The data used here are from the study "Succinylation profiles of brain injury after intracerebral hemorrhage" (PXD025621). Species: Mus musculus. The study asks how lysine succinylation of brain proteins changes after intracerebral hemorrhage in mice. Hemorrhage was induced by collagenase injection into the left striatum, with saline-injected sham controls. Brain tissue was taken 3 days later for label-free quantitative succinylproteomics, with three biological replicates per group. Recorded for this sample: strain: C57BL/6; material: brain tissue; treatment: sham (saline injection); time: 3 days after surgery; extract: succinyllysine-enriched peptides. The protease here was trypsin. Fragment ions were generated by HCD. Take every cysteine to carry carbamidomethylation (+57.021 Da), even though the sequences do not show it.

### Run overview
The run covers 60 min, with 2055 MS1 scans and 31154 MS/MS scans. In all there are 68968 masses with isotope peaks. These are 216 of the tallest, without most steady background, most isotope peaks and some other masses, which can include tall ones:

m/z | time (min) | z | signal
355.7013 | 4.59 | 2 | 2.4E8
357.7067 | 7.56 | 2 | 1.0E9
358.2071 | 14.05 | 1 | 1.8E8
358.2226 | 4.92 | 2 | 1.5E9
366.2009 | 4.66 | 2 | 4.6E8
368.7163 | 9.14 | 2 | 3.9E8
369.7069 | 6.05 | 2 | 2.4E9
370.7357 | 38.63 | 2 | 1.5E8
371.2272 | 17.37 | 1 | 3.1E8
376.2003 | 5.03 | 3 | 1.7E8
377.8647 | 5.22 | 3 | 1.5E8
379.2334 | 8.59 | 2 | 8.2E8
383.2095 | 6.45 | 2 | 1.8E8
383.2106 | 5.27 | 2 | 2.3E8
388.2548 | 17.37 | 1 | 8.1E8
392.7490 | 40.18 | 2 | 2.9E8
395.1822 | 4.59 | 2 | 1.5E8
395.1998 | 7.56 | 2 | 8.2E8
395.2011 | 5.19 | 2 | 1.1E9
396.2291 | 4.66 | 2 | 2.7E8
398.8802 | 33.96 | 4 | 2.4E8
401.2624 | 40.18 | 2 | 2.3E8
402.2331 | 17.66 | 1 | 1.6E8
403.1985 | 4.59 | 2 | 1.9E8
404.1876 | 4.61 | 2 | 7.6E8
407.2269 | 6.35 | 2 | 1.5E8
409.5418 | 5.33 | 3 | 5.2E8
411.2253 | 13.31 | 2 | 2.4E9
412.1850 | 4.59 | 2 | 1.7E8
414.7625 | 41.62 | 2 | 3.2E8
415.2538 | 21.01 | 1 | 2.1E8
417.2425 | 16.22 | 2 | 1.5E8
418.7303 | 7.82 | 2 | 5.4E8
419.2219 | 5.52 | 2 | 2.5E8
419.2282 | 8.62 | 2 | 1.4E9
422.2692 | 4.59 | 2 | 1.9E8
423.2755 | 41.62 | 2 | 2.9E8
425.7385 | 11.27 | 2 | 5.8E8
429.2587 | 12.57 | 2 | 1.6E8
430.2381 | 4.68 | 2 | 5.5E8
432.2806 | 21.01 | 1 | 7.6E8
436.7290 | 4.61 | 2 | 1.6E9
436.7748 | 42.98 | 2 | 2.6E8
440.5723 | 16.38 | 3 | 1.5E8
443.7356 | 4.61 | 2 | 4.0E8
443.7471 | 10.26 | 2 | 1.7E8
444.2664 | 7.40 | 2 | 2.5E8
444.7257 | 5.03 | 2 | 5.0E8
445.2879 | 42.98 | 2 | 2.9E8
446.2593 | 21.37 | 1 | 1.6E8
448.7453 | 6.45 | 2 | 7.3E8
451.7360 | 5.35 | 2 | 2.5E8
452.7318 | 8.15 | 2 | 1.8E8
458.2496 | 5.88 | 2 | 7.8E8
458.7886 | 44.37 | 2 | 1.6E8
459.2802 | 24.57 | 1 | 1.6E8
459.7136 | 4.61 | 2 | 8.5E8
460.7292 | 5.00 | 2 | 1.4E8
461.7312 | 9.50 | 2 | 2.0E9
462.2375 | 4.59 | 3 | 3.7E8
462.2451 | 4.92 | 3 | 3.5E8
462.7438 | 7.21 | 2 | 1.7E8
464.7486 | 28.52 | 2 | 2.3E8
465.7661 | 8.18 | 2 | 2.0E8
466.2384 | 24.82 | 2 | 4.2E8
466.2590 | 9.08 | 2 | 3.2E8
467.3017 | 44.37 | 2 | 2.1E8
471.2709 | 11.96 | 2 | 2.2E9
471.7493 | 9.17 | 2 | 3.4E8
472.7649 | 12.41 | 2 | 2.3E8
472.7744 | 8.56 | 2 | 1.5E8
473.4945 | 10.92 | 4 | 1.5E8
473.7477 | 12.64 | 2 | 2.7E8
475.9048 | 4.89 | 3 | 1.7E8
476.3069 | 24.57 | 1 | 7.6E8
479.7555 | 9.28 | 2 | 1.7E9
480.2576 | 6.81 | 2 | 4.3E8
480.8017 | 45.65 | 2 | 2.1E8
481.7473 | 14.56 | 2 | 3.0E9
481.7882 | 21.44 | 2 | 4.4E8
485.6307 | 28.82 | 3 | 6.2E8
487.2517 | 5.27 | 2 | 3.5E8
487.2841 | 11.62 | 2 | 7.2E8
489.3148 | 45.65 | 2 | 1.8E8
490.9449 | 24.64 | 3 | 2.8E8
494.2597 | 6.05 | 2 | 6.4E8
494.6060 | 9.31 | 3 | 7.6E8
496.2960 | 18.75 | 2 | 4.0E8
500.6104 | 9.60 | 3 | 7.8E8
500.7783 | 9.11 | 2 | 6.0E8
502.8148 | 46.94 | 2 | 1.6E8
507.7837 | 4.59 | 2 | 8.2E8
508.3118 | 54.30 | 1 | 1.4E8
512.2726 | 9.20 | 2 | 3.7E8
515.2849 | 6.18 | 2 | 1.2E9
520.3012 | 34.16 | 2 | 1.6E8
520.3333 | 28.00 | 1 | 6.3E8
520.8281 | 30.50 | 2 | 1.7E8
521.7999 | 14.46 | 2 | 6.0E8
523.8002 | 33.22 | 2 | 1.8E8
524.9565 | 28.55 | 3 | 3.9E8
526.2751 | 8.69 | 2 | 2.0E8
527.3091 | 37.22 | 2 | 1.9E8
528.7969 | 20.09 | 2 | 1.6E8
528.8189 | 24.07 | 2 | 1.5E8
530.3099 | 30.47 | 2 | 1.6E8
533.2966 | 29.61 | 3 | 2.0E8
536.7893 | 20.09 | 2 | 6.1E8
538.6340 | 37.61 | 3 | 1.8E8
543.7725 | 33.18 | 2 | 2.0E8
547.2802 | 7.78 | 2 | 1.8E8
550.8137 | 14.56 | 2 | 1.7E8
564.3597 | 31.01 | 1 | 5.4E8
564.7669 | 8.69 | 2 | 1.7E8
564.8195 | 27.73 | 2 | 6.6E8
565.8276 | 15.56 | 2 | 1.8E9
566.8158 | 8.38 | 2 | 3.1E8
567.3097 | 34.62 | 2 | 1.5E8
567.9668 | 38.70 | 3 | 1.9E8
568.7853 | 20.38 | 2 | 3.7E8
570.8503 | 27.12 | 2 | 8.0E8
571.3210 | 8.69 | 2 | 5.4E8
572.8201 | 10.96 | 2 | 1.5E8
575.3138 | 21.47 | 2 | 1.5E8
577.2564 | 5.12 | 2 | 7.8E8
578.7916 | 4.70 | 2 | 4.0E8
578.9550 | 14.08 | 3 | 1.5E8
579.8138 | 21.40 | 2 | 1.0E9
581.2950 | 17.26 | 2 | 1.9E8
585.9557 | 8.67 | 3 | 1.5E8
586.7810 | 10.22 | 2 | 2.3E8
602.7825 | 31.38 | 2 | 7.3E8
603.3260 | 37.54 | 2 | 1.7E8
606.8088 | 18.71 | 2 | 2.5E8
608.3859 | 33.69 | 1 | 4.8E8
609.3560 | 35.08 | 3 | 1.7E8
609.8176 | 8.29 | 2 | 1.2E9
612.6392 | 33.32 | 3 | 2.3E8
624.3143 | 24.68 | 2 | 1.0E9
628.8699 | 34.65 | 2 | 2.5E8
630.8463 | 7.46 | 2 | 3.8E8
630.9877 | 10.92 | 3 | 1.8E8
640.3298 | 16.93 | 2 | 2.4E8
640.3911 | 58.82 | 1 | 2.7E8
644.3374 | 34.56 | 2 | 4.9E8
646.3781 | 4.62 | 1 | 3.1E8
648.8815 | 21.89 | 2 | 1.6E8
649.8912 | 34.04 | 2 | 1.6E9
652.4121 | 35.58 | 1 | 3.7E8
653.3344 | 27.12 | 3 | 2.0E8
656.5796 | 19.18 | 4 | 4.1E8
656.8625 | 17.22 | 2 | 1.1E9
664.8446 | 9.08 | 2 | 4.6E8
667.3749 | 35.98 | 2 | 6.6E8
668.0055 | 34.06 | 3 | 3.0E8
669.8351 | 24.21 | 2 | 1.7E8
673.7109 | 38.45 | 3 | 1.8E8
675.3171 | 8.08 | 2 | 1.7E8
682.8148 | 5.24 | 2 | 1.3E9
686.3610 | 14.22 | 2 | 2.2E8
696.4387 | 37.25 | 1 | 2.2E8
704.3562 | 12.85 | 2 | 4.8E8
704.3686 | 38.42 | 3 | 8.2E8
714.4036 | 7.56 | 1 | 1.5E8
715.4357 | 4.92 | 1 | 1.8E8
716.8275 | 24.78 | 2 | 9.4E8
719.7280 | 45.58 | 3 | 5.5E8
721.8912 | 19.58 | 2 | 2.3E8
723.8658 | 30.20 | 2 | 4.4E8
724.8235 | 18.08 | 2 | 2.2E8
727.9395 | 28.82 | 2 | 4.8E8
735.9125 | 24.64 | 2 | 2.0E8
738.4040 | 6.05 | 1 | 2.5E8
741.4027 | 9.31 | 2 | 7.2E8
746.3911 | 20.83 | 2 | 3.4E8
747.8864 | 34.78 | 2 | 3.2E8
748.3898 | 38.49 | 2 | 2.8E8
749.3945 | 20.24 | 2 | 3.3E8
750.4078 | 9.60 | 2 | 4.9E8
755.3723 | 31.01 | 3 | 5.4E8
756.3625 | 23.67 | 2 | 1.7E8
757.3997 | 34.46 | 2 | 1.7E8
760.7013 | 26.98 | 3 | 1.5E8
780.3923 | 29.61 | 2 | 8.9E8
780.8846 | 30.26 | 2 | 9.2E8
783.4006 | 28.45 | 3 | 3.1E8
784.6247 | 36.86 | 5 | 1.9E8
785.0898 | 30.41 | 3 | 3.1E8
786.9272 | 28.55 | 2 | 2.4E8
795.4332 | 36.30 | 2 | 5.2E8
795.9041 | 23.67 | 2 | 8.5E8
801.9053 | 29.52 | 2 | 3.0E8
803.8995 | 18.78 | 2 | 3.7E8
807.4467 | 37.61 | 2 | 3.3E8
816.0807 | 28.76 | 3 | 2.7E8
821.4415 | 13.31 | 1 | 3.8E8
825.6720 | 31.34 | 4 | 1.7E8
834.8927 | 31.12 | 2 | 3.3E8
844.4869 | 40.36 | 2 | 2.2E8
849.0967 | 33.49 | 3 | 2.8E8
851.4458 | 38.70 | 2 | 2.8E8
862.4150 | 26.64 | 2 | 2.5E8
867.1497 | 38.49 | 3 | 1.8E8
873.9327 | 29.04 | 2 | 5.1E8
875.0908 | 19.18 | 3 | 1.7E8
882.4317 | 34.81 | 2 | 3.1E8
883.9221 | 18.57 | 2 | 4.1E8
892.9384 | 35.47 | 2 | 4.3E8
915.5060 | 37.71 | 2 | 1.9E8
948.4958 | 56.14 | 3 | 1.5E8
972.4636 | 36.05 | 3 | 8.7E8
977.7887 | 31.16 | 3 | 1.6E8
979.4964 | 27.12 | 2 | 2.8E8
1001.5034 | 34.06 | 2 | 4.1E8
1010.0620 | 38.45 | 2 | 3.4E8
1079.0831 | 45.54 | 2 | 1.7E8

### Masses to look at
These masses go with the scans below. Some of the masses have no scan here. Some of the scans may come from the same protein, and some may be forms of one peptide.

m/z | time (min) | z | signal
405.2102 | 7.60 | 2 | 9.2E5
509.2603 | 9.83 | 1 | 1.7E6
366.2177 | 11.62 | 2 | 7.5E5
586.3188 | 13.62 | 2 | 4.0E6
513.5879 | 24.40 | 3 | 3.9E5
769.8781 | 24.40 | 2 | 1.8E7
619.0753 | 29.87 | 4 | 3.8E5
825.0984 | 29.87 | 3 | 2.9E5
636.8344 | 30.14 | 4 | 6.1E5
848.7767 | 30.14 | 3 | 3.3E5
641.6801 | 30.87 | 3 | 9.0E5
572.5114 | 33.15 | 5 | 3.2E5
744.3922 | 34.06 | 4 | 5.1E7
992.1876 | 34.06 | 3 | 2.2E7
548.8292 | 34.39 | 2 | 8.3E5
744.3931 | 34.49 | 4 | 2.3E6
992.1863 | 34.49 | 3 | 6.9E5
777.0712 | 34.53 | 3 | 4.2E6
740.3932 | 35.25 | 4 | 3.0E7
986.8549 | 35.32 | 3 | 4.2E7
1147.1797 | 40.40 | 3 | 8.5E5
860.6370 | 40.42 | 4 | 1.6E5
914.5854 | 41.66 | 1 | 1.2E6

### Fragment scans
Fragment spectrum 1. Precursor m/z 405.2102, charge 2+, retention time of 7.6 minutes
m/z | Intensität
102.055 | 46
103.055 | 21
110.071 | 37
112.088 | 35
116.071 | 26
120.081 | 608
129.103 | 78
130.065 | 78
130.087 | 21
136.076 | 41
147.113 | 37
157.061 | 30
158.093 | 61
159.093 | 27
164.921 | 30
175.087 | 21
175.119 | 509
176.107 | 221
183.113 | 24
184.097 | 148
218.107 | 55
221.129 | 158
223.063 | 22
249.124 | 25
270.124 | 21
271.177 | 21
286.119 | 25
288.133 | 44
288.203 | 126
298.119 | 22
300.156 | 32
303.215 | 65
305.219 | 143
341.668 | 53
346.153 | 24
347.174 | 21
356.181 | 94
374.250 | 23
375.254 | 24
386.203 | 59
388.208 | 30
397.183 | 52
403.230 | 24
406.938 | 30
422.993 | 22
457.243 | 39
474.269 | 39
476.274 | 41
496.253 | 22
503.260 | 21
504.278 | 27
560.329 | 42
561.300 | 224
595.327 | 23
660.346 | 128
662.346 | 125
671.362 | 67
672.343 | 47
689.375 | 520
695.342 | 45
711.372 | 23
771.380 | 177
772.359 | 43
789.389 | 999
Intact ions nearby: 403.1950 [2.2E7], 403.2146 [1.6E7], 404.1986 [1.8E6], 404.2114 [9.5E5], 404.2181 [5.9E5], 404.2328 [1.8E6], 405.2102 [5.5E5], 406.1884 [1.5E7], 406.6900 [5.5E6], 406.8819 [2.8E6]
Identified fragments:
- y1, 175.119
- y2, 288.203
- y4, 504.278
- y5, 561.300
- y6, 662.346
- b2, 249.124
- y1-NH3, 158.093
- y2-NH3, 271.177
- b3-H2O, 288.133
- a2, 221.129
- Imm-E, 102.055
- Imm-R-NH3, 112.088
- Imm-F, 120.081
Plausible peptides:
1. FTGSEIR [strong]
Source protein: Cytochrome b-c1 complex subunit 1, mitochondrial (Uqcrc1, Q9CZ13) (or a close relative)

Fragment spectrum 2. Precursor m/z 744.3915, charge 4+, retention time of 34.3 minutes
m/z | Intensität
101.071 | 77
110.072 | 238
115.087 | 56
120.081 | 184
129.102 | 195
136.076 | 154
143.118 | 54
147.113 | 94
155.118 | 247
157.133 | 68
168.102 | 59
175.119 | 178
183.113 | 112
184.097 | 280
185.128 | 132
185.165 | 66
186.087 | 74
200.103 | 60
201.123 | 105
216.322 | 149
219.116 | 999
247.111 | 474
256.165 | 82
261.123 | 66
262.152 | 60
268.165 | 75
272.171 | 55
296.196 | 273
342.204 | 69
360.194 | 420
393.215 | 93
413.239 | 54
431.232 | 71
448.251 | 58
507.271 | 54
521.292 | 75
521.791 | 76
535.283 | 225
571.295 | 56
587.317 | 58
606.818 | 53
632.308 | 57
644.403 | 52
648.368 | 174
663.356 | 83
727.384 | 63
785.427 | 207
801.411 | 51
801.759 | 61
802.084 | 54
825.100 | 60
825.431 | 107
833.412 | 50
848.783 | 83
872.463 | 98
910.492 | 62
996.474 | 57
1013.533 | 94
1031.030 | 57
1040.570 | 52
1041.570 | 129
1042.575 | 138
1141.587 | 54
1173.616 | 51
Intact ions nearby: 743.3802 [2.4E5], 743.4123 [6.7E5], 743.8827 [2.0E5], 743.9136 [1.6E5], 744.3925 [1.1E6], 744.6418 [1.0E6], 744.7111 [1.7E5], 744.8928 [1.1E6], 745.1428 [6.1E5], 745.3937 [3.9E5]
Identified fragments:
- y1, 175.119
- y2, 262.152
- y4, 448.251
- y5, 535.283
- y6, 648.368
- y7, 785.427
- y7(2+), 393.215
- y8, 1013.533
- y8(2+), 507.271
- y9, 1141.587
- y9(2+), 571.295
- y10(2+), 606.818
- y11(2+), 663.356
- y21(3+), 801.411
- y22(3+), 825.100
- y23(3+), 848.783
- y24(3+), 872.463
- b2, 247.111
- b3, 360.194
- b4, 431.232
- b16(2+), 825.431
- b2-CH4SO, 183.113
- b3-CH4SO, 296.196
- a2, 219.116
- int. LA-CO, 157.133
- int. LA, 185.128
- int. AGG, 186.087
- int. AQ, 200.103
- int. LS, 201.123
- int. LAA, 256.165
- int. LLD, 342.204
- int. LDLA, 413.239
- Imm-Q, 101.071
- Imm-H, 110.072
Plausible peptides:
1. M[+15.9949]VLAAAGGVEHQQLLDLAQK[+100.0160]HLSSVSR [very strong]
Source protein: Cytochrome b-c1 complex subunit 1, mitochondrial (Uqcrc1, Q9CZ13)

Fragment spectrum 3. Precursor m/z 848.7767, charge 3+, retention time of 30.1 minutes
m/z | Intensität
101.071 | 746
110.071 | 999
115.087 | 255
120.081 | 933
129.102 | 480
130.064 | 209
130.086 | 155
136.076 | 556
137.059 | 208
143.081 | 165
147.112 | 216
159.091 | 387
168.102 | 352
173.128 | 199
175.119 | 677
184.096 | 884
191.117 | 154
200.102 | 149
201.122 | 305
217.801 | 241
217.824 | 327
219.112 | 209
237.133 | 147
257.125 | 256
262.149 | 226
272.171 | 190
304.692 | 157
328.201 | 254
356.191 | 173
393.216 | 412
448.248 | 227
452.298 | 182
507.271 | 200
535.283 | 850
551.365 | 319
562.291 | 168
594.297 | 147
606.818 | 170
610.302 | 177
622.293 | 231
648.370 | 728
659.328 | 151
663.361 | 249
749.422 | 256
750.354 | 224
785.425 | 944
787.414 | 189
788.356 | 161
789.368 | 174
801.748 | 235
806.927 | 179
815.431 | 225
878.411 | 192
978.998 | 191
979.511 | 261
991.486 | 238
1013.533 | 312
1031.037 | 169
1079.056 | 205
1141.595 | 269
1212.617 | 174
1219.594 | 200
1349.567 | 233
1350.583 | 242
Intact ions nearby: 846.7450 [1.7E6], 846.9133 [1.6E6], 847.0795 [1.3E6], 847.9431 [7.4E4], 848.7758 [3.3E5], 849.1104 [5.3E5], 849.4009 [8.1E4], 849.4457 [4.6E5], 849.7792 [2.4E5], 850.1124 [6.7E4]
Relative to scan 2, the neutral mass is about 430.23 Da lighter. Recurring here: that scan's y6, y7, y7(2+), y8, y8(2+), y9, y10(2+) and y11(2+). Moved by the same mass, divided by the ion's charge: that scan's b16(2+) to 610.302 (b12(2+) here).
Identified fragments:
- y1, 175.119
- y2, 262.149
- y4, 448.248
- y5, 535.283
- y6, 648.370
- y7, 785.425
- y7(2+), 393.216
- y8, 1013.533
- y8(2+), 507.271
- y9, 1141.595
- y10, 1212.617
- y10(2+), 606.818
- y11(2+), 663.361
- b2, 143.081
- b3, 200.102
- b4, 257.125
- b5, 356.191
- b7, 622.293
- b8, 750.354
- b9, 878.411
- b10, 991.486
- b12, 1219.594
- b12(2+), 610.302
- y9-H2O(2+), 562.291
- a2, 115.087
- a7, 594.297
- int. LS-CO, 173.128
- int. LS, 201.122
- Imm-Q, 101.071
- Imm-H, 110.071
Plausible peptides:
1. AAGGVEHQQLLDLAQK[+100.0160]HLSSVSR [strong]
Source protein: Cytochrome b-c1 complex subunit 1, mitochondrial (Uqcrc1, Q9CZ13)

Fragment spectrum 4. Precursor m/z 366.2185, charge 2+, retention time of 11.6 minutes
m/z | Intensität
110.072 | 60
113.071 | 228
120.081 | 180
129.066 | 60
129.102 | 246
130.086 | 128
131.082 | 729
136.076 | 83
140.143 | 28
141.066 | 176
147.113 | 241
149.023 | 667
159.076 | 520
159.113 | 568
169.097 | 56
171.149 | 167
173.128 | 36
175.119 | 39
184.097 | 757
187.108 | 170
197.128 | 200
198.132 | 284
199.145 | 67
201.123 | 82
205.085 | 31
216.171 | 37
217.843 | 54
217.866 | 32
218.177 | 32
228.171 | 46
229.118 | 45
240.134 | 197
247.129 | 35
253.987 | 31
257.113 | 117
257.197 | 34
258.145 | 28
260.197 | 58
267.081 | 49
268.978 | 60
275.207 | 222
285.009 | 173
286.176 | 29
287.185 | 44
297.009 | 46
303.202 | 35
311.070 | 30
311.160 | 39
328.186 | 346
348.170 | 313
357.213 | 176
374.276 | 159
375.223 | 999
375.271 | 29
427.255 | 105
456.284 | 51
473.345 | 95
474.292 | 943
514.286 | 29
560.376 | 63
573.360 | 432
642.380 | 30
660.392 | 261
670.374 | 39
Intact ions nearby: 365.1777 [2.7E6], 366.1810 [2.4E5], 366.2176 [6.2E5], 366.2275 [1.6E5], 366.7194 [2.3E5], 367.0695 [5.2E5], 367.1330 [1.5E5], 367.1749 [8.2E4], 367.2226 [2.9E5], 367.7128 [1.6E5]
Identified fragments: nothing assigned
Plausible peptides: unassigned

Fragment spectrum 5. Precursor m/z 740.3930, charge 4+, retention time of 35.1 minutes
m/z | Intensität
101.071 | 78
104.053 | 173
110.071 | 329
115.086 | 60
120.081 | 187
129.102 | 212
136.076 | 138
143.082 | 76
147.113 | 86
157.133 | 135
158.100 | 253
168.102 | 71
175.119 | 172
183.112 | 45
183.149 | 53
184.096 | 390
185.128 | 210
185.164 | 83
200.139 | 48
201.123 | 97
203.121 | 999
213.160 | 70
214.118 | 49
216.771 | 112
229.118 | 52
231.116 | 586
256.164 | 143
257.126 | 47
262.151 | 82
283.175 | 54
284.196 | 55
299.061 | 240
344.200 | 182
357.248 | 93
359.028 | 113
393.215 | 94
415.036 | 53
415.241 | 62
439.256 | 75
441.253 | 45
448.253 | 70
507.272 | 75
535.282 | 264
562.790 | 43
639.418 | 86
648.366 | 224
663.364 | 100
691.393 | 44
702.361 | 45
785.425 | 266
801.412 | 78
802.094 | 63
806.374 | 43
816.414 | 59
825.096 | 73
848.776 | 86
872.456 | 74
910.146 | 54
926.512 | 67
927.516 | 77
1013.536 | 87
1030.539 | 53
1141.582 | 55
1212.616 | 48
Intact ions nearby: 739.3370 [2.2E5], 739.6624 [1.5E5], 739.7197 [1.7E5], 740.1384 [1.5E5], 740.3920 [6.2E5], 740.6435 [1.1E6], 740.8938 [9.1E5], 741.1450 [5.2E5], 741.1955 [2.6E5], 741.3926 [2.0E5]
Compared with scan 2, the neutral mass is about 15.99 Da lighter. Shared peaks include scan 2's y7(2+), y8, y8(2+), y11(2+), y21(3+), y22(3+), y23(3+) and y24(3+). Moved by the same mass: scan 2's b2 to 231.116, b3 to 344.200, b4 to 415.241.
Identified fragments:
- y1, 175.119
- y2, 262.151
- y4, 448.253
- y5, 535.282
- y6, 648.366
- y7, 785.425
- y7(2+), 393.215
- y8, 1013.536
- y8(2+), 507.272
- y11(2+), 663.364
- y17(2+), 1030.539
- y21(3+), 801.412
- y22(3+), 825.096
- y23(3+), 848.776
- y24(3+), 872.456
- y25(3+), 910.146
- b2, 231.116
- b3, 344.200
- b4, 415.241
- y9-NH3(2+), 562.790
- a2, 203.121
- int. AA-CO, 115.086
- int. AA, 143.082
- int. LA-CO, 157.133
- int. LS-H2O, 183.112
- int. LA, 185.128
- int. VL-CO, 185.164
- int. LS, 201.123
- int. VL, 213.160
- int. AAA, 214.118
- int. VE, 229.118
- int. LAA, 256.164
- int. QQ, 257.126
- int. VLA, 284.196
- Imm-Q, 101.071
- Imm-M, 104.053
- Imm-H, 110.071
Plausible peptides:
1. MVLAAAGGVEHQQLLDLAQK[+100.0160]HLSSVSR [very strong]
Source protein: Cytochrome b-c1 complex subunit 1, mitochondrial (Uqcrc1, Q9CZ13)

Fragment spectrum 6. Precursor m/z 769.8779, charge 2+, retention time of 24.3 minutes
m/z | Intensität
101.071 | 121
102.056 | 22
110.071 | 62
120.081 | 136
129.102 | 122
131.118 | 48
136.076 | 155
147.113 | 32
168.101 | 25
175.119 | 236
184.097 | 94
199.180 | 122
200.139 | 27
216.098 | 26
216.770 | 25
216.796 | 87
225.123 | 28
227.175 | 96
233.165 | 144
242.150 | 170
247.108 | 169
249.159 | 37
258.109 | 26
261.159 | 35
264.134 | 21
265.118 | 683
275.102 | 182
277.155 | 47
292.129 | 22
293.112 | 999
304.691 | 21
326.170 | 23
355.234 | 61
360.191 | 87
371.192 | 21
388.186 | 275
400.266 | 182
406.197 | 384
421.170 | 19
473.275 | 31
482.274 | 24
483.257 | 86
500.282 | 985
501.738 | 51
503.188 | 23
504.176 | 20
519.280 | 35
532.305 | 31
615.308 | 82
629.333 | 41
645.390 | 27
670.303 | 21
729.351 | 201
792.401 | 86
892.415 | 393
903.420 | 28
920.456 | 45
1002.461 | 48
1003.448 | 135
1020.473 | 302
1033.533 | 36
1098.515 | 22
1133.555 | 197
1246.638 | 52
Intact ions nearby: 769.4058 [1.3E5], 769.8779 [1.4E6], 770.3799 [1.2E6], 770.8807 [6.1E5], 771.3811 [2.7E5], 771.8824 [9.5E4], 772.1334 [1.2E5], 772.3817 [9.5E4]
Identified fragments:
- y1, 175.119
- y3, 500.282
- y4, 615.308
- y5, 729.351
- y6, 892.415
- y7, 1020.473
- y8, 1133.555
- y9, 1246.638
- b2, 293.112
- b3, 406.197
- b4, 519.280
- y3-H2O, 482.274
- y3-NH3, 483.257
- y7-H2O, 1002.461
- y7-NH3, 1003.448
- y7-H2O(2+), 501.738
- b2-H2O, 275.102
- b3-H2O, 388.186
- b5-H2O, 629.333
- a1, 102.056
- a2, 265.118
- int. LL-CO, 199.180
- int. LL, 227.175
- int. LQ, 242.150
- int. YL-CO, 249.159
- int. QY-CO, 264.134
- int. YL, 277.155
- int. QY, 292.129
- int. PK[+100.0160], 326.170
- int. LLQ, 355.234
- Imm-Q, 101.071
- Imm-Y, 136.076
Plausible peptides:
1. EYLLQYNDPK[+100.0160]R [very strong]
Source protein: NADH dehydrogenase [ubiquinone] 1 beta subcomplex subunit 4 (Ndufb4, Q9CQC7)

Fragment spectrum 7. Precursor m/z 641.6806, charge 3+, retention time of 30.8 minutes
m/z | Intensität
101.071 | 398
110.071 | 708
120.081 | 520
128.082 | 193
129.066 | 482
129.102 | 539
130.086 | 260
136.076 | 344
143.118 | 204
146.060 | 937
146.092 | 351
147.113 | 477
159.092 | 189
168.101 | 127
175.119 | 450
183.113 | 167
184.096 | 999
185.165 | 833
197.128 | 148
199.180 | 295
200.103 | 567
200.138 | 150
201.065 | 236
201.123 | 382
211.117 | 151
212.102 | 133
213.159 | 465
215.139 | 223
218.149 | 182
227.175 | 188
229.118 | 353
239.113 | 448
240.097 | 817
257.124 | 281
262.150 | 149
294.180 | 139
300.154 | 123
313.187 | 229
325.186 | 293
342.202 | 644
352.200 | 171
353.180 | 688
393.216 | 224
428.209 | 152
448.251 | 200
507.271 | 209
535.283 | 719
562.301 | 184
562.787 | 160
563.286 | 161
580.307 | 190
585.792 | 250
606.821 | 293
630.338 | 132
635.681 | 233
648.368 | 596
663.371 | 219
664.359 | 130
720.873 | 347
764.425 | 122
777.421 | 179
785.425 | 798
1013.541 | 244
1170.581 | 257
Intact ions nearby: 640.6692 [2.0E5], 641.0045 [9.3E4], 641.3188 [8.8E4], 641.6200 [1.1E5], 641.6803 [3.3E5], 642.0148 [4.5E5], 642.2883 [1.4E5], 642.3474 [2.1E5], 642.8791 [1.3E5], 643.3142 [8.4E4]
Relative to scan 3, this peptide measures about 621.29 Da lighter. Recurring here: that scan's y4, y5, y6, y7, y7(2+), y8, y8(2+) and y10(2+). Moved by the same mass: that scan's b9 to 257.124 (b2 here).
Identified fragments:
- y1, 175.119
- y2, 262.150
- y4, 448.251
- y5, 535.283
- y6, 648.368
- y7, 785.425
- y7(2+), 393.216
- y8, 1013.541
- y8(2+), 507.271
- y10(2+), 606.821
- y12(2+), 720.873
- y13(2+), 777.421
- b2, 257.124
- y9-H2O(2+), 562.301
- y9-NH3(2+), 562.787
- b2-H2O, 239.113
- b2-NH3, 240.097
- b3-H2O, 352.200
- b3-NH3, 353.180
- b5-H2O, 580.307
- b7-H2O, 764.425
- a1, 101.071
- p-H2O(3+), 635.681
- int. LS-H2O, 183.113
- int. LL-CO, 199.180
- int. AQ, 200.103
- int. LS, 201.123
- int. LL, 227.175
- int. LD, 229.118
- int. DLA, 300.154
- int. LAQ, 313.187
- int. LLD, 342.202
- Imm-H, 110.071
- y9-NH3(2+)+i, 563.286
Plausible peptides:
1. QQLLDLAQK[+100.0160]HLSSVSR [strong]
Source protein: Cytochrome b-c1 complex subunit 1, mitochondrial (Uqcrc1, Q9CZ13)

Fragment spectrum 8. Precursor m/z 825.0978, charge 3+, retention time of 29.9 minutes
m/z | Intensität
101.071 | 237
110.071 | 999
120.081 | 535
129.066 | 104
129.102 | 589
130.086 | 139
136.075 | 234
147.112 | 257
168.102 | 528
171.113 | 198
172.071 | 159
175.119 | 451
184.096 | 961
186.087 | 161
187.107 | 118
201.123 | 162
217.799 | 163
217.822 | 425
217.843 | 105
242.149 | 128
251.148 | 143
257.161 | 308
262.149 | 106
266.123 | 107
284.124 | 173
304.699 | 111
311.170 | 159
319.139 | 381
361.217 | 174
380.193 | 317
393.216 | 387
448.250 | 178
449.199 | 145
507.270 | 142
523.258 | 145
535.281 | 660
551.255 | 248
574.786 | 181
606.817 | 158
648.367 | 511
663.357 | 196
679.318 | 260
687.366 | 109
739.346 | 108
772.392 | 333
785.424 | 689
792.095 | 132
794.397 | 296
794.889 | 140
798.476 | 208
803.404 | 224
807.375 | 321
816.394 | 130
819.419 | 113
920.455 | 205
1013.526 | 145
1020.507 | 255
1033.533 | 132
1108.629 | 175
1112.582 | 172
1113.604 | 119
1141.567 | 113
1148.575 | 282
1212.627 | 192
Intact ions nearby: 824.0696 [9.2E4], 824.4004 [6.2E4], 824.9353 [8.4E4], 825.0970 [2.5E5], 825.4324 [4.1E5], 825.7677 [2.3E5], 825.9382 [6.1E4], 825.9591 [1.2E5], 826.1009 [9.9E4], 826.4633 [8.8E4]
Relative to scan 3, this peptide measures about 71.04 Da lighter. Shared peaks include that scan's y6, y7, y7(2+), y8, y8(2+), y10, y10(2+) and y11(2+). Shifted by that mass: scan 3's b3 to 129.066 (b2 here), b4 to 186.087 (b3 here), b7 to 551.255 (b6 here), b8 to 679.318 (b7 here), b9 to 807.375 (b8 here).
Identified fragments:
- y1, 175.119
- y2, 262.149
- y3, 361.217
- y4, 448.250
- y5, 535.281
- y6, 648.367
- y7, 785.424
- y7(2+), 393.216
- y8, 1013.526
- y8(2+), 507.270
- y10, 1212.627
- y10(2+), 606.817
- y11(2+), 663.357
- b2, 129.066
- b3, 186.087
- b6, 551.255
- b7, 679.318
- b8, 807.375
- b9, 920.455
- b10, 1033.533
- b11, 1148.575
- b11(2+), 574.786
- b21-NH3(2+), 1141.567
- a2, 101.071
- a6, 523.258
- p-NH3(3+), 819.419
- int. SV, 187.107
- int. LS, 201.123
- int. QL, 242.149
- int. HL, 251.148
- int. HQ, 266.123
- Imm-H, 110.071
Plausible peptides:
1. AGGVEHQQLLDLAQK[+100.0160]HLSSVSR [strong]
Source protein: Cytochrome b-c1 complex subunit 1, mitochondrial (Uqcrc1, Q9CZ13)

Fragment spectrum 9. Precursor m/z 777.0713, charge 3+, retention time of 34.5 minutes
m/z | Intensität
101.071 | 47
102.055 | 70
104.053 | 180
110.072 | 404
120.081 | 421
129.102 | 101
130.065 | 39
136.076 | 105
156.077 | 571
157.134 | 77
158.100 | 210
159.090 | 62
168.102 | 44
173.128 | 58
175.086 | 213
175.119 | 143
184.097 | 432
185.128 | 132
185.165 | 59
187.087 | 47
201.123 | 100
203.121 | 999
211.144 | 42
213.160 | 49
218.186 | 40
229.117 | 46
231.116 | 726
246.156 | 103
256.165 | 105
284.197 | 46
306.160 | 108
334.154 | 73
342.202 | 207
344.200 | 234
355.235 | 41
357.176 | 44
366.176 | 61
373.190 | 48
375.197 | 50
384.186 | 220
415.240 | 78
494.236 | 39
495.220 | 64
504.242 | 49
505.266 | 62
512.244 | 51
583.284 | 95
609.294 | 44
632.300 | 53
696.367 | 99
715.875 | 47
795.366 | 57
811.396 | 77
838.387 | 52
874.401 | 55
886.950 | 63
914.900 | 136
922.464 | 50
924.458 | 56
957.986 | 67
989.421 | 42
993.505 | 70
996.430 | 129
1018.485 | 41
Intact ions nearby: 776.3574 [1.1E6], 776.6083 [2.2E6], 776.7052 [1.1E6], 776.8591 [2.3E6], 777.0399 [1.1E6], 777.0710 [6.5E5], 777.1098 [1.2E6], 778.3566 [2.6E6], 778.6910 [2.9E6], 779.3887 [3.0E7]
Against scan 5, the neutral mass is about 629.35 Da lighter. Shared peaks include that scan's b2, b3 and b4. Moved by the same mass, divided by the ion's charge: that scan's y7 to 156.077 (y1 here), y8 to 384.186 (y2 here), y17(2+) to 715.875 (y11(2+) here).
Identified fragments:
- y1, 156.077
- y2, 384.186
- y3, 512.244
- y4, 583.284
- y5, 696.367
- y6, 811.396
- y11(2+), 715.875
- y15(2+), 886.950
- y16(2+), 922.464
- y17(2+), 957.986
- y18(2+), 993.505
- b2, 231.116
- b3, 344.200
- b4, 415.240
- y2-H2O, 366.176
- y3-H2O, 494.236
- y3-NH3, 495.220
- a2, 203.121
- int. LA-CO, 157.134
- int. LA, 185.128
- int. VL-CO, 185.165
- int. VE-CO, 201.123
- int. VL, 213.160
- int. VE, 229.117
- int. LAA, 256.165
- int. VLA, 284.197
- int. LLD, 342.202
- int. QLL, 355.235
- int. QK[+100.0160], 357.176
- Imm-Q, 101.071
- Imm-E, 102.055
- Imm-M, 104.053
- Imm-H, 110.072
Plausible peptides:
1. MVLAAAGGVEHQQLLDLAQK[+100.0160]H [strong]
Source protein: Cytochrome b-c1 complex subunit 1, mitochondrial (Uqcrc1, Q9CZ13)

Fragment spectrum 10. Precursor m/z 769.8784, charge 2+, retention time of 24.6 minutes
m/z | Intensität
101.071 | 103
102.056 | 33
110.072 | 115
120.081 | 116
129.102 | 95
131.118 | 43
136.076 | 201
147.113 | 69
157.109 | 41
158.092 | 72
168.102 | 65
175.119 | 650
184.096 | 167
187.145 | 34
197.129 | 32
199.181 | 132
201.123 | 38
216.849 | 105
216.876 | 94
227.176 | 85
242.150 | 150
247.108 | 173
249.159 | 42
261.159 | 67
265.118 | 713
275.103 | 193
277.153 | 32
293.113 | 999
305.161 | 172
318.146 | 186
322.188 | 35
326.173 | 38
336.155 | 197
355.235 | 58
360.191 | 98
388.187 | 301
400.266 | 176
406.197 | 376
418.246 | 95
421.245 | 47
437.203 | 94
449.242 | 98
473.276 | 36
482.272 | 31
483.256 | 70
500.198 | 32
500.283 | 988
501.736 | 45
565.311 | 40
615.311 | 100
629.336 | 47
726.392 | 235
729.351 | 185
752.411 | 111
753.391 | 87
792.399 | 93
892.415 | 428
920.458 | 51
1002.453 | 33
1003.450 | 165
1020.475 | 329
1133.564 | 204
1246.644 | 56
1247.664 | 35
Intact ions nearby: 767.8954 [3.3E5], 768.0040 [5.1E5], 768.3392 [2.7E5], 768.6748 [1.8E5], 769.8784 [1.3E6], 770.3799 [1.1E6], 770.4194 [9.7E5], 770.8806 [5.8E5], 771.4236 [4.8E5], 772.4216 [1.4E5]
The same precursor as scan 6 and at about the same time. The peaks in common include scan 6's y1, y3, y4, y5, y6, y7, y8 and y9.
Identified fragments:
- y1, 175.119
- y3, 500.283
- y4, 615.311
- y5, 729.351
- y6, 892.415
- y7, 1020.475
- y8, 1133.564
- y9, 1246.644
- b2, 293.113
- b3, 406.197
- y1-H2O, 157.109
- y1-NH3, 158.092
- y3-H2O, 482.272
- y3-NH3, 483.256
- y7-NH3, 1003.450
- y7-H2O(2+), 501.736
- b2-H2O, 275.103
- b3-H2O, 388.187
- b6-H2O, 792.399
- a1, 102.056
- a2, 265.118
- int. LL-CO, 199.181
- int. LL, 227.176
- int. LQ, 242.150
- int. YL-CO, 249.159
- int. YL, 277.153
- int. PK[+100.0160], 326.173
- int. LLQ, 355.235
- Imm-Q, 101.071
- Imm-Y, 136.076
Plausible peptides:
1. EYLLQYNDPK[+100.0160]R [very strong]
Source protein: NADH dehydrogenase [ubiquinone] 1 beta subcomplex subunit 4 (Ndufb4, Q9CQC7)

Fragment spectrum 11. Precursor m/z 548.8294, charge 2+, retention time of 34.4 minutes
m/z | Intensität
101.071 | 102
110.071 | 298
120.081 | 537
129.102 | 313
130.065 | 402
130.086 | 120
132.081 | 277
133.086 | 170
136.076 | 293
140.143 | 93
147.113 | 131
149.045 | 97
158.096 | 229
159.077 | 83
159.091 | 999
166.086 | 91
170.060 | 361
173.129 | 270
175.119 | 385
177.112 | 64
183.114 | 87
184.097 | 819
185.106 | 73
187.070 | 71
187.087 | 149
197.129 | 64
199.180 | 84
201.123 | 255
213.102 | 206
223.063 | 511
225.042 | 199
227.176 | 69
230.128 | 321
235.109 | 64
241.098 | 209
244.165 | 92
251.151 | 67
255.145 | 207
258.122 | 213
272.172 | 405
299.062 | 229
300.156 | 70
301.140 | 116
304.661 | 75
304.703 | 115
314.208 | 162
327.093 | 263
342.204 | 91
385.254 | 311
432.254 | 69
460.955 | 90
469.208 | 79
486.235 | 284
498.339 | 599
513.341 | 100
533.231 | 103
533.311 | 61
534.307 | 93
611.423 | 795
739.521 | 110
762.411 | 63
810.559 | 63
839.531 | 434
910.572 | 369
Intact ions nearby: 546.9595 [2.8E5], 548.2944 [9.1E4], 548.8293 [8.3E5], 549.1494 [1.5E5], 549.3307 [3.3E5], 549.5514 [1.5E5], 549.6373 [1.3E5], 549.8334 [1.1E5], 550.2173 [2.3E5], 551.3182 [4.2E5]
Identified fragments:
- y1, 175.119
- y2, 272.172
- y3, 385.254
- y4, 498.339
- y5, 611.423
- y6, 839.531
- y7, 910.572
- b2, 258.122
- b3, 486.235
- y2-NH3, 255.145
- b3-NH3, 469.208
- a2, 230.128
- Imm-W, 159.091
Plausible peptides:
1. WAK[+100.0160]IILPR [very strong]
Source protein: Isoamyl acetate-hydrolyzing esterase 1 homolog (Iah1, Q9DB29)

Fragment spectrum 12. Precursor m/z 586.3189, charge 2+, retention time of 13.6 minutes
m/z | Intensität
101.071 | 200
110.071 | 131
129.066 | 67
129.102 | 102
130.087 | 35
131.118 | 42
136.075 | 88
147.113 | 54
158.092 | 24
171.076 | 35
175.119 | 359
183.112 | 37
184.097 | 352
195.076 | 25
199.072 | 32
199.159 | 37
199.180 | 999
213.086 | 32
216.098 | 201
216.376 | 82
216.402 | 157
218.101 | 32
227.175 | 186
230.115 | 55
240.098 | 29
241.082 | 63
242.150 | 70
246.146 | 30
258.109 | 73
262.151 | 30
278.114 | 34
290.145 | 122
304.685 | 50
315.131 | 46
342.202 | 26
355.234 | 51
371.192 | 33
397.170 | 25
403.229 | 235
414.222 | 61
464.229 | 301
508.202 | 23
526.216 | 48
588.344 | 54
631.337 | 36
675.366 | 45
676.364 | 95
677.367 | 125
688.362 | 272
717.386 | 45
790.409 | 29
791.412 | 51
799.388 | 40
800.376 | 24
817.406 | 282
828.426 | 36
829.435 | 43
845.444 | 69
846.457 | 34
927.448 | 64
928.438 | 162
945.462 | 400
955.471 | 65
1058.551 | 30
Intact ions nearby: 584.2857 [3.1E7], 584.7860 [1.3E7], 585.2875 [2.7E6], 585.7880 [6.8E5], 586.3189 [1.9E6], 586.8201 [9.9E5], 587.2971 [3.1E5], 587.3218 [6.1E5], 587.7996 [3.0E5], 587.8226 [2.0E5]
Identified fragments:
- y1, 175.119
- y2, 290.145
- y3, 403.229
- y4, 631.337
- y5, 688.362
- y6, 817.406
- y7, 945.462
- y8, 1058.551
- b2, 227.175
- b3, 355.234
- y1-NH3, 158.092
- y6-H2O, 799.388
- y6-NH3, 800.376
- y7-H2O, 927.448
- y7-NH3, 928.438
- y7-H2O(2+), 464.229
- a2, 199.180
- int. QE-CO, 230.115
- int. QE-H2O, 240.098
- int. IQ, 242.150
- int. QE, 258.109
- int. QEG, 315.131
- int. K[+100.0160]L, 342.202
- int. IQE, 371.192
- Imm-Q, 101.071
Plausible peptides:
1. LIQEGK[+100.0160]LDR [very strong]
Source protein: NADH dehydrogenase [ubiquinone] 1 beta subcomplex subunit 4 (Ndufb4, Q9CQC7)

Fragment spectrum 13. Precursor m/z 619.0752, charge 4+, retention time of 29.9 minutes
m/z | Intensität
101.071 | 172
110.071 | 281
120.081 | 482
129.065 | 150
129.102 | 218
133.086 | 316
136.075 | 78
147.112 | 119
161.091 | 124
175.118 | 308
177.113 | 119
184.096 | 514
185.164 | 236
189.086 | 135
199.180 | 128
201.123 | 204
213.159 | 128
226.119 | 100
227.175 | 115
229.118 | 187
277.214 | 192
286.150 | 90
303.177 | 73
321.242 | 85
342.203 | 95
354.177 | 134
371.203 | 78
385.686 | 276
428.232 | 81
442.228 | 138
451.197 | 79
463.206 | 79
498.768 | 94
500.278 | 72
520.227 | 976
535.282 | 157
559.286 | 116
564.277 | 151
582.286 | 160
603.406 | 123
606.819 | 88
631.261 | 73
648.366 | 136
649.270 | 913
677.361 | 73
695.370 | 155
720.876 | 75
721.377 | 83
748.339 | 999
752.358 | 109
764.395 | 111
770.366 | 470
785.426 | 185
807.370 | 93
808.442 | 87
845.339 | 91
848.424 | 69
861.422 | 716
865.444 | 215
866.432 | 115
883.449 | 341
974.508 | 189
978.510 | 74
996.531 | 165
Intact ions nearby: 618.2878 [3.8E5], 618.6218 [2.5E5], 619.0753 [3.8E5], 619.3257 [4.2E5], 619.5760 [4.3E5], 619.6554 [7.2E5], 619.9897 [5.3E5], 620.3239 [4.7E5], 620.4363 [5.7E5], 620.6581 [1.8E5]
Identified fragments:
- y1, 175.118
- y5, 535.282
- y6, 648.366
- y7, 785.426
- y10(2+), 606.819
- y12(2+), 720.876
- b2, 129.065
- b8, 807.370
- a2, 101.071
- Imm-H, 110.071
- y12(2+)+i, 721.377
Plausible peptides:
1. AGGVEHQQLLDLAQK[+100.0160]HLSSVSR [weak]
Source protein: Cytochrome b-c1 complex subunit 1, mitochondrial (Uqcrc1, Q9CZ13), if the peptide is right

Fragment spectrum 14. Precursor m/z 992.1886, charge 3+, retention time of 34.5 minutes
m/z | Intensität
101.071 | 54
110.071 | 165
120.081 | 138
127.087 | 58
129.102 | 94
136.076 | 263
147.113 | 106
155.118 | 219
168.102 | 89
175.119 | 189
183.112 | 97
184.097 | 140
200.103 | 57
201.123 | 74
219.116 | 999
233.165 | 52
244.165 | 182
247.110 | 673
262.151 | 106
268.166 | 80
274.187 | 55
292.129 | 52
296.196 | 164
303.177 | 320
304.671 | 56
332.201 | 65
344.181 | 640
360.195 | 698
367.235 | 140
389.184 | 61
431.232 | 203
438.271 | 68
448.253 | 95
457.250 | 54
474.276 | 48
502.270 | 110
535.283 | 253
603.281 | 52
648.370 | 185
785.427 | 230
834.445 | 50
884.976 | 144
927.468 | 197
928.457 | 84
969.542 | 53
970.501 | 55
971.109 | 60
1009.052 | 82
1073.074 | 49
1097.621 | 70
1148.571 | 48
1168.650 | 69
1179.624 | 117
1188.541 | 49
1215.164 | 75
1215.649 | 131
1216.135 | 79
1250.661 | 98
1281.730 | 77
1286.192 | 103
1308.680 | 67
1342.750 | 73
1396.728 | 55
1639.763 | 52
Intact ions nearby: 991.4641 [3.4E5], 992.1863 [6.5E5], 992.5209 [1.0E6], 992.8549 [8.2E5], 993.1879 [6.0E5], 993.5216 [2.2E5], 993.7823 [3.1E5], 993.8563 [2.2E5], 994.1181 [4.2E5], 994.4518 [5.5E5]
Same neutral mass as scan 2, in a different charge state and at about the same time. Shared peaks include scan 2's b3, b4, y1, y2, y4, y5, y6 and y7.
Identified fragments:
- y1, 175.119
- y2, 262.151
- y4, 448.253
- y5, 535.283
- y6, 648.370
- y7, 785.427
- b2, 247.110
- b3, 360.195
- b4, 431.232
- b5, 502.270
- y11-NH3, 1308.680
- b2-CH4SO, 183.112
- b3-CH4SO, 296.196
- b4-CH4SO, 367.235
- b5-CH4SO, 438.271
- a2, 219.116
- a3, 332.201
- a5, 474.276
- int. AQ, 200.103
- int. LS, 201.123
- Imm-Q, 101.071
- Imm-H, 110.071
Plausible peptides:
1. M[+15.9949]VLAAAGGVEHQQLLDLAQK[+100.0160]HLSSVSR [strong]
Source protein: Cytochrome b-c1 complex subunit 1, mitochondrial (Uqcrc1, Q9CZ13)

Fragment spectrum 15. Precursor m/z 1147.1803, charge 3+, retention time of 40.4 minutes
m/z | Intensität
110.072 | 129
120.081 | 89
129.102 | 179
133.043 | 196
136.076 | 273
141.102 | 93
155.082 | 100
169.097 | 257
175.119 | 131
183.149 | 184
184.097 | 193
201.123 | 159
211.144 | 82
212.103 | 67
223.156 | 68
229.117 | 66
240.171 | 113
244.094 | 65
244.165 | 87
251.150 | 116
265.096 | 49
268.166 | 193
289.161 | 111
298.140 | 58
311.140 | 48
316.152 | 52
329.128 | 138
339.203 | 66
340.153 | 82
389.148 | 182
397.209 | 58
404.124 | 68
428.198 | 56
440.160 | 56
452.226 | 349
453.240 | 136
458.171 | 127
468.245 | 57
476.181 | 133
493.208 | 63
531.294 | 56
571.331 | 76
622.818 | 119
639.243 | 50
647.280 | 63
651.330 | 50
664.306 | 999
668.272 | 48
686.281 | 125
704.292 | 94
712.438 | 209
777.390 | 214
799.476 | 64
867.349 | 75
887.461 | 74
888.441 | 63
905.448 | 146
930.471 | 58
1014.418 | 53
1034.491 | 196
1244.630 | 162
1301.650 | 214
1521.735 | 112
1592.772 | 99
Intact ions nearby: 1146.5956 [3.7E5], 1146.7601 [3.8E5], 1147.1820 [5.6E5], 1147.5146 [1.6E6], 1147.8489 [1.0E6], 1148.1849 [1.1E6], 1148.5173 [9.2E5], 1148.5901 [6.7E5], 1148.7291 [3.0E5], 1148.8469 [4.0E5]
Identified fragments:
- y1, 175.119
- y2, 289.161
- y3, 452.226
- y5, 664.306
- y6, 777.390
- y7, 905.448
- y8, 1034.491
- y10, 1244.630
- y10(2+), 622.818
- y11, 1301.650
- y11(2+), 651.330
- y13, 1521.735
- y14, 1592.772
- y17(2+), 930.471
- b2, 229.117
- b3, 389.148
- b4, 476.181
- b5, 704.292
- b6, 867.349
- b7, 1014.418
- y5-NH3, 647.280
- b4-H2O, 458.171
- b5-H2O, 686.281
- a2, 201.123
- int. PA-CO, 141.102
- int. GP, 155.082
- int. PA, 169.097
- int. PI-CO, 183.149
- int. PI, 211.144
- int. DQ, 244.094
- int. PAV, 268.166
- int. SK[+100.0160]-H2O, 298.140
- int. YF, 311.140
- int. SK[+100.0160], 316.152
- int. CPA, 329.128
- int. QLP, 339.203
- int. GPIE, 397.209
- int. DQC, 404.124
- int. CPAV, 428.198
- int. PIEQ, 468.245
- int. CSK[+100.0160]Y, 639.243
- Imm-F, 120.081
- Imm-C(cam), 133.043
- Imm-Y, 136.076
Plausible peptides:
1. DICSK[+100.0160]YFYDQCPAVAGYGPIEQLPDYNR [very strong]
Source protein: Cytochrome b-c1 complex subunit 1, mitochondrial (Uqcrc1, Q9CZ13)

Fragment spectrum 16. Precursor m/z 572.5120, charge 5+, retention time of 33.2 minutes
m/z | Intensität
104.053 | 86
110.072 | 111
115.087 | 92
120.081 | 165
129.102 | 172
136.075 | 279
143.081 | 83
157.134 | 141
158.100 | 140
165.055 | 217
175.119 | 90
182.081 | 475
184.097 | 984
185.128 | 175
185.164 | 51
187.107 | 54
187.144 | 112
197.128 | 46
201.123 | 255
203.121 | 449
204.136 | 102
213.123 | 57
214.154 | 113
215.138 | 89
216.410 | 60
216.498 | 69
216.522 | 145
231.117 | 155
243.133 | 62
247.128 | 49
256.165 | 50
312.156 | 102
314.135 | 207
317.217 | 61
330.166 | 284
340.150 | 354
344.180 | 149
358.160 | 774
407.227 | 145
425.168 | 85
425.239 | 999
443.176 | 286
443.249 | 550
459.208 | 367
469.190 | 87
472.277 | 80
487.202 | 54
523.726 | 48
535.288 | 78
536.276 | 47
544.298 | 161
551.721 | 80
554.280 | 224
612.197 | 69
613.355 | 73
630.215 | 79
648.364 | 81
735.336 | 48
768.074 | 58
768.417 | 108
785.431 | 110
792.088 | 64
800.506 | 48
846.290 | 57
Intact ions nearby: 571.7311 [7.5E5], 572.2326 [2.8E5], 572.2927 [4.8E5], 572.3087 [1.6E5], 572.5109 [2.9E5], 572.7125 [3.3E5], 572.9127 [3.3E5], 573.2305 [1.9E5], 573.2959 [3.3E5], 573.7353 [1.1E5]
Compared with scan 5, this peptide measures about 100.02 Da lighter. Shared peaks include scan 5's b2, y1, y5, y6 and y7. Moved by the same mass, divided by the ion's charge: that scan's y11(2+) to 613.355, y21(3+) to 768.074.
Identified fragments:
- y1, 175.119
- y5, 535.288
- y6, 648.364
- y7, 785.431
- y11(2+), 613.355
- y21(3+), 768.074
- b2, 231.117
- a2, 203.121
- Imm-M, 104.053
- Imm-H, 110.072
Plausible peptides:
1. MVLAAAGGVEHQQLLDLAQKHLSSVSR [strong]
Source protein: Cytochrome b-c1 complex subunit 1, mitochondrial (Uqcrc1, Q9CZ13)

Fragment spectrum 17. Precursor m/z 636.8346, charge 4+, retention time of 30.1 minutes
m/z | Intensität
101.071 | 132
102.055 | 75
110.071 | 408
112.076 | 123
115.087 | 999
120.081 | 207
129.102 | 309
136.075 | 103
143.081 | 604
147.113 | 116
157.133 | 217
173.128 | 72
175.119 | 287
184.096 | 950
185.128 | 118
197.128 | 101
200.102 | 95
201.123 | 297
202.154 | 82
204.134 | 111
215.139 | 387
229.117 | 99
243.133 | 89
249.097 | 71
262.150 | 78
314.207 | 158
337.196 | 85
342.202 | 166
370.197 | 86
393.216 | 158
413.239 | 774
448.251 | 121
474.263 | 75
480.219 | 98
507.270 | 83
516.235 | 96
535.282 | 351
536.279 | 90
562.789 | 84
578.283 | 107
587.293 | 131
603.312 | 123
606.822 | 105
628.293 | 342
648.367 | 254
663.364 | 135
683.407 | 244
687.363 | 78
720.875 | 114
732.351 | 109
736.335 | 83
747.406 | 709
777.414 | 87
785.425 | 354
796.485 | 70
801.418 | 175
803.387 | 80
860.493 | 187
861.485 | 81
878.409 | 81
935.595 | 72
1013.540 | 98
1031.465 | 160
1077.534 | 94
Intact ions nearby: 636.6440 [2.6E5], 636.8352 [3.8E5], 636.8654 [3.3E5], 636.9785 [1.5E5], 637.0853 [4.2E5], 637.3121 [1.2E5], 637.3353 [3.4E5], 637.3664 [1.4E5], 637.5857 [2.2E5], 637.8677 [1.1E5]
Same neutral mass as scan 3, in a different charge state and at about the same time. The peaks in common include scan 3's y5, y6, y7, y7(2+), y8, y8(2+), y10(2+) and y11(2+).
Identified fragments:
- y1, 175.119
- y2, 262.150
- y4, 448.251
- y5, 535.282
- y6, 648.367
- y7, 785.425
- y7(2+), 393.216
- y8, 1013.540
- y8(2+), 507.270
- y10(2+), 606.822
- y11(2+), 663.364
- y12(2+), 720.875
- y13(2+), 777.414
- y17(3+), 687.363
- y21(3+), 801.418
- b2, 143.081
- b3, 200.102
- b9, 878.409
- y9-NH3(2+), 562.789
- a2, 115.087
- int. LLD, 342.202
- int. LDLA, 413.239
- Imm-Q, 101.071
- Imm-E, 102.055
- Imm-H, 110.071
Plausible peptides:
1. AAGGVEHQQLLDLAQK[+100.0160]HLSSVSR [strong]
Source protein: Cytochrome b-c1 complex subunit 1, mitochondrial (Uqcrc1, Q9CZ13)

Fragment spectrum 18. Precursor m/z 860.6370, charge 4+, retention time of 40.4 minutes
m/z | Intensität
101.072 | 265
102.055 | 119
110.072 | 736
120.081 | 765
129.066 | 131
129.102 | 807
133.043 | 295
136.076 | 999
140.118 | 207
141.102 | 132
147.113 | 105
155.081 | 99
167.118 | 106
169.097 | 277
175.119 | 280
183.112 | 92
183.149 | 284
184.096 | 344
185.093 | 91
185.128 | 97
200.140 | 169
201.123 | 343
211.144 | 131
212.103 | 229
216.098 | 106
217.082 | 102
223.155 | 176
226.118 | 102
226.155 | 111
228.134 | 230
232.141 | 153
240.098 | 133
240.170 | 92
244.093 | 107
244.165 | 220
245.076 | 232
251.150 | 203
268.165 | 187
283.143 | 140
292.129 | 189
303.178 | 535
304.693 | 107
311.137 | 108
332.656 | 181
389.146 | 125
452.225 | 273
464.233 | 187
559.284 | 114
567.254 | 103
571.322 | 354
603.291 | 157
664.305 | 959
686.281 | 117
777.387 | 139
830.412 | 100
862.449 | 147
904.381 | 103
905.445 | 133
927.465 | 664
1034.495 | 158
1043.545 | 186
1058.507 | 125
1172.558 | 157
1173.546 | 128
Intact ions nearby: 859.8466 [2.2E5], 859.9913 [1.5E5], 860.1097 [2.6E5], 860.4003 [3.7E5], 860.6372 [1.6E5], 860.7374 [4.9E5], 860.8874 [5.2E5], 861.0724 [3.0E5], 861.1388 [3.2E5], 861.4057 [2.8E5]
Same neutral mass as scan 15, in a different charge state and at about the same time. Recurring here: that scan's b3, y1, y3, y5, y6, y7 and y8.
Identified fragments:
- y1, 175.119
- y3, 452.225
- y4, 567.254
- y5, 664.305
- y5(2+), 332.656
- y6, 777.387
- y7, 905.445
- y8, 1034.495
- b3, 389.146
- b5-H2O, 686.281
- a2, 201.123
- int. VAG, 228.134
- int. PAV, 268.165
- int. AGY, 292.129
- int. PAVAGY, 559.284
- Imm-Q, 101.072
- Imm-E, 102.055
- Imm-F, 120.081
- Imm-C(cam), 133.043
- Imm-Y, 136.076
Plausible peptides:
1. DICSK[+100.0160]YFYDQCPAVAGYGPIEQLPDYNR [strong]
Source protein: Cytochrome b-c1 complex subunit 1, mitochondrial (Uqcrc1, Q9CZ13)

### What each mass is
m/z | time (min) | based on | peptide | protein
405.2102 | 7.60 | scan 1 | FTGSEIR | Uqcrc1 (or a close relative)
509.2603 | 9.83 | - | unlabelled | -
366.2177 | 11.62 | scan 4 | unlabelled | -
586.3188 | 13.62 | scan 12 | LIQEGK[+100.0160]LDR | Ndufb4
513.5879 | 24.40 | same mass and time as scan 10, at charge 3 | EYLLQYNDPK[+100.0160]R | Ndufb4
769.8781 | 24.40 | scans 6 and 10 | EYLLQYNDPK[+100.0160]R | Ndufb4
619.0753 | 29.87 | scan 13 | AGGVEHQQLLDLAQK[+100.0160]HLSSVSR (only a guess) | Uqcrc1, if the peptide is right
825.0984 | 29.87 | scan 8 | AGGVEHQQLLDLAQK[+100.0160]HLSSVSR | Uqcrc1
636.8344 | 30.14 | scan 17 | AAGGVEHQQLLDLAQK[+100.0160]HLSSVSR | Uqcrc1
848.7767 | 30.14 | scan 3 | AAGGVEHQQLLDLAQK[+100.0160]HLSSVSR | Uqcrc1
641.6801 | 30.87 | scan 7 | QQLLDLAQK[+100.0160]HLSSVSR | Uqcrc1
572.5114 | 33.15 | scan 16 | MVLAAAGGVEHQQLLDLAQKHLSSVSR | Uqcrc1
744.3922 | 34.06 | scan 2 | M[+15.9949]VLAAAGGVEHQQLLDLAQK[+100.0160]HLSSVSR | Uqcrc1
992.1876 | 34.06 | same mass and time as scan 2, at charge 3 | M[+15.9949]VLAAAGGVEHQQLLDLAQK[+100.0160]HLSSVSR | Uqcrc1
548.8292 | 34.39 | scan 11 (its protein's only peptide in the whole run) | WAK[+100.0160]IILPR | Iah1 (rests on one peptide)
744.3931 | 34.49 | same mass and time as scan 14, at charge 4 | M[+15.9949]VLAAAGGVEHQQLLDLAQK[+100.0160]HLSSVSR | Uqcrc1
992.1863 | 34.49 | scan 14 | M[+15.9949]VLAAAGGVEHQQLLDLAQK[+100.0160]HLSSVSR | Uqcrc1
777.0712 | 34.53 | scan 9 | MVLAAAGGVEHQQLLDLAQK[+100.0160]H | Uqcrc1
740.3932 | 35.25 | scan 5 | MVLAAAGGVEHQQLLDLAQK[+100.0160]HLSSVSR | Uqcrc1
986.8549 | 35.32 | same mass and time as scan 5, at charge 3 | MVLAAAGGVEHQQLLDLAQK[+100.0160]HLSSVSR | Uqcrc1
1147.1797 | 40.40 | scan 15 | DICSK[+100.0160]YFYDQCPAVAGYGPIEQLPDYNR | Uqcrc1
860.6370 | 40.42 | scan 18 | DICSK[+100.0160]YFYDQCPAVAGYGPIEQLPDYNR | Uqcrc1
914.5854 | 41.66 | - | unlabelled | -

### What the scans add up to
- Scans 1, 2, 3, 5, 7, 8, 9, 14, 15, 16, 17 and 18: 7 peptides of Cytochrome b-c1 complex subunit 1, mitochondrial (Uqcrc1, Q9CZ13). These scans cover residues 229-255, 270-276 and 443-470 of its 480 residues. 1 of the peptides could also come from a close relative. Scan 13 may belong here too.
- Scans 6, 10 and 12: 2 peptides of NADH dehydrogenase [ubiquinone] 1 beta subcomplex subunit 4 (Ndufb4, Q9CQC7). These scans cover residues 46-56 and 115-123 of its 129 residues.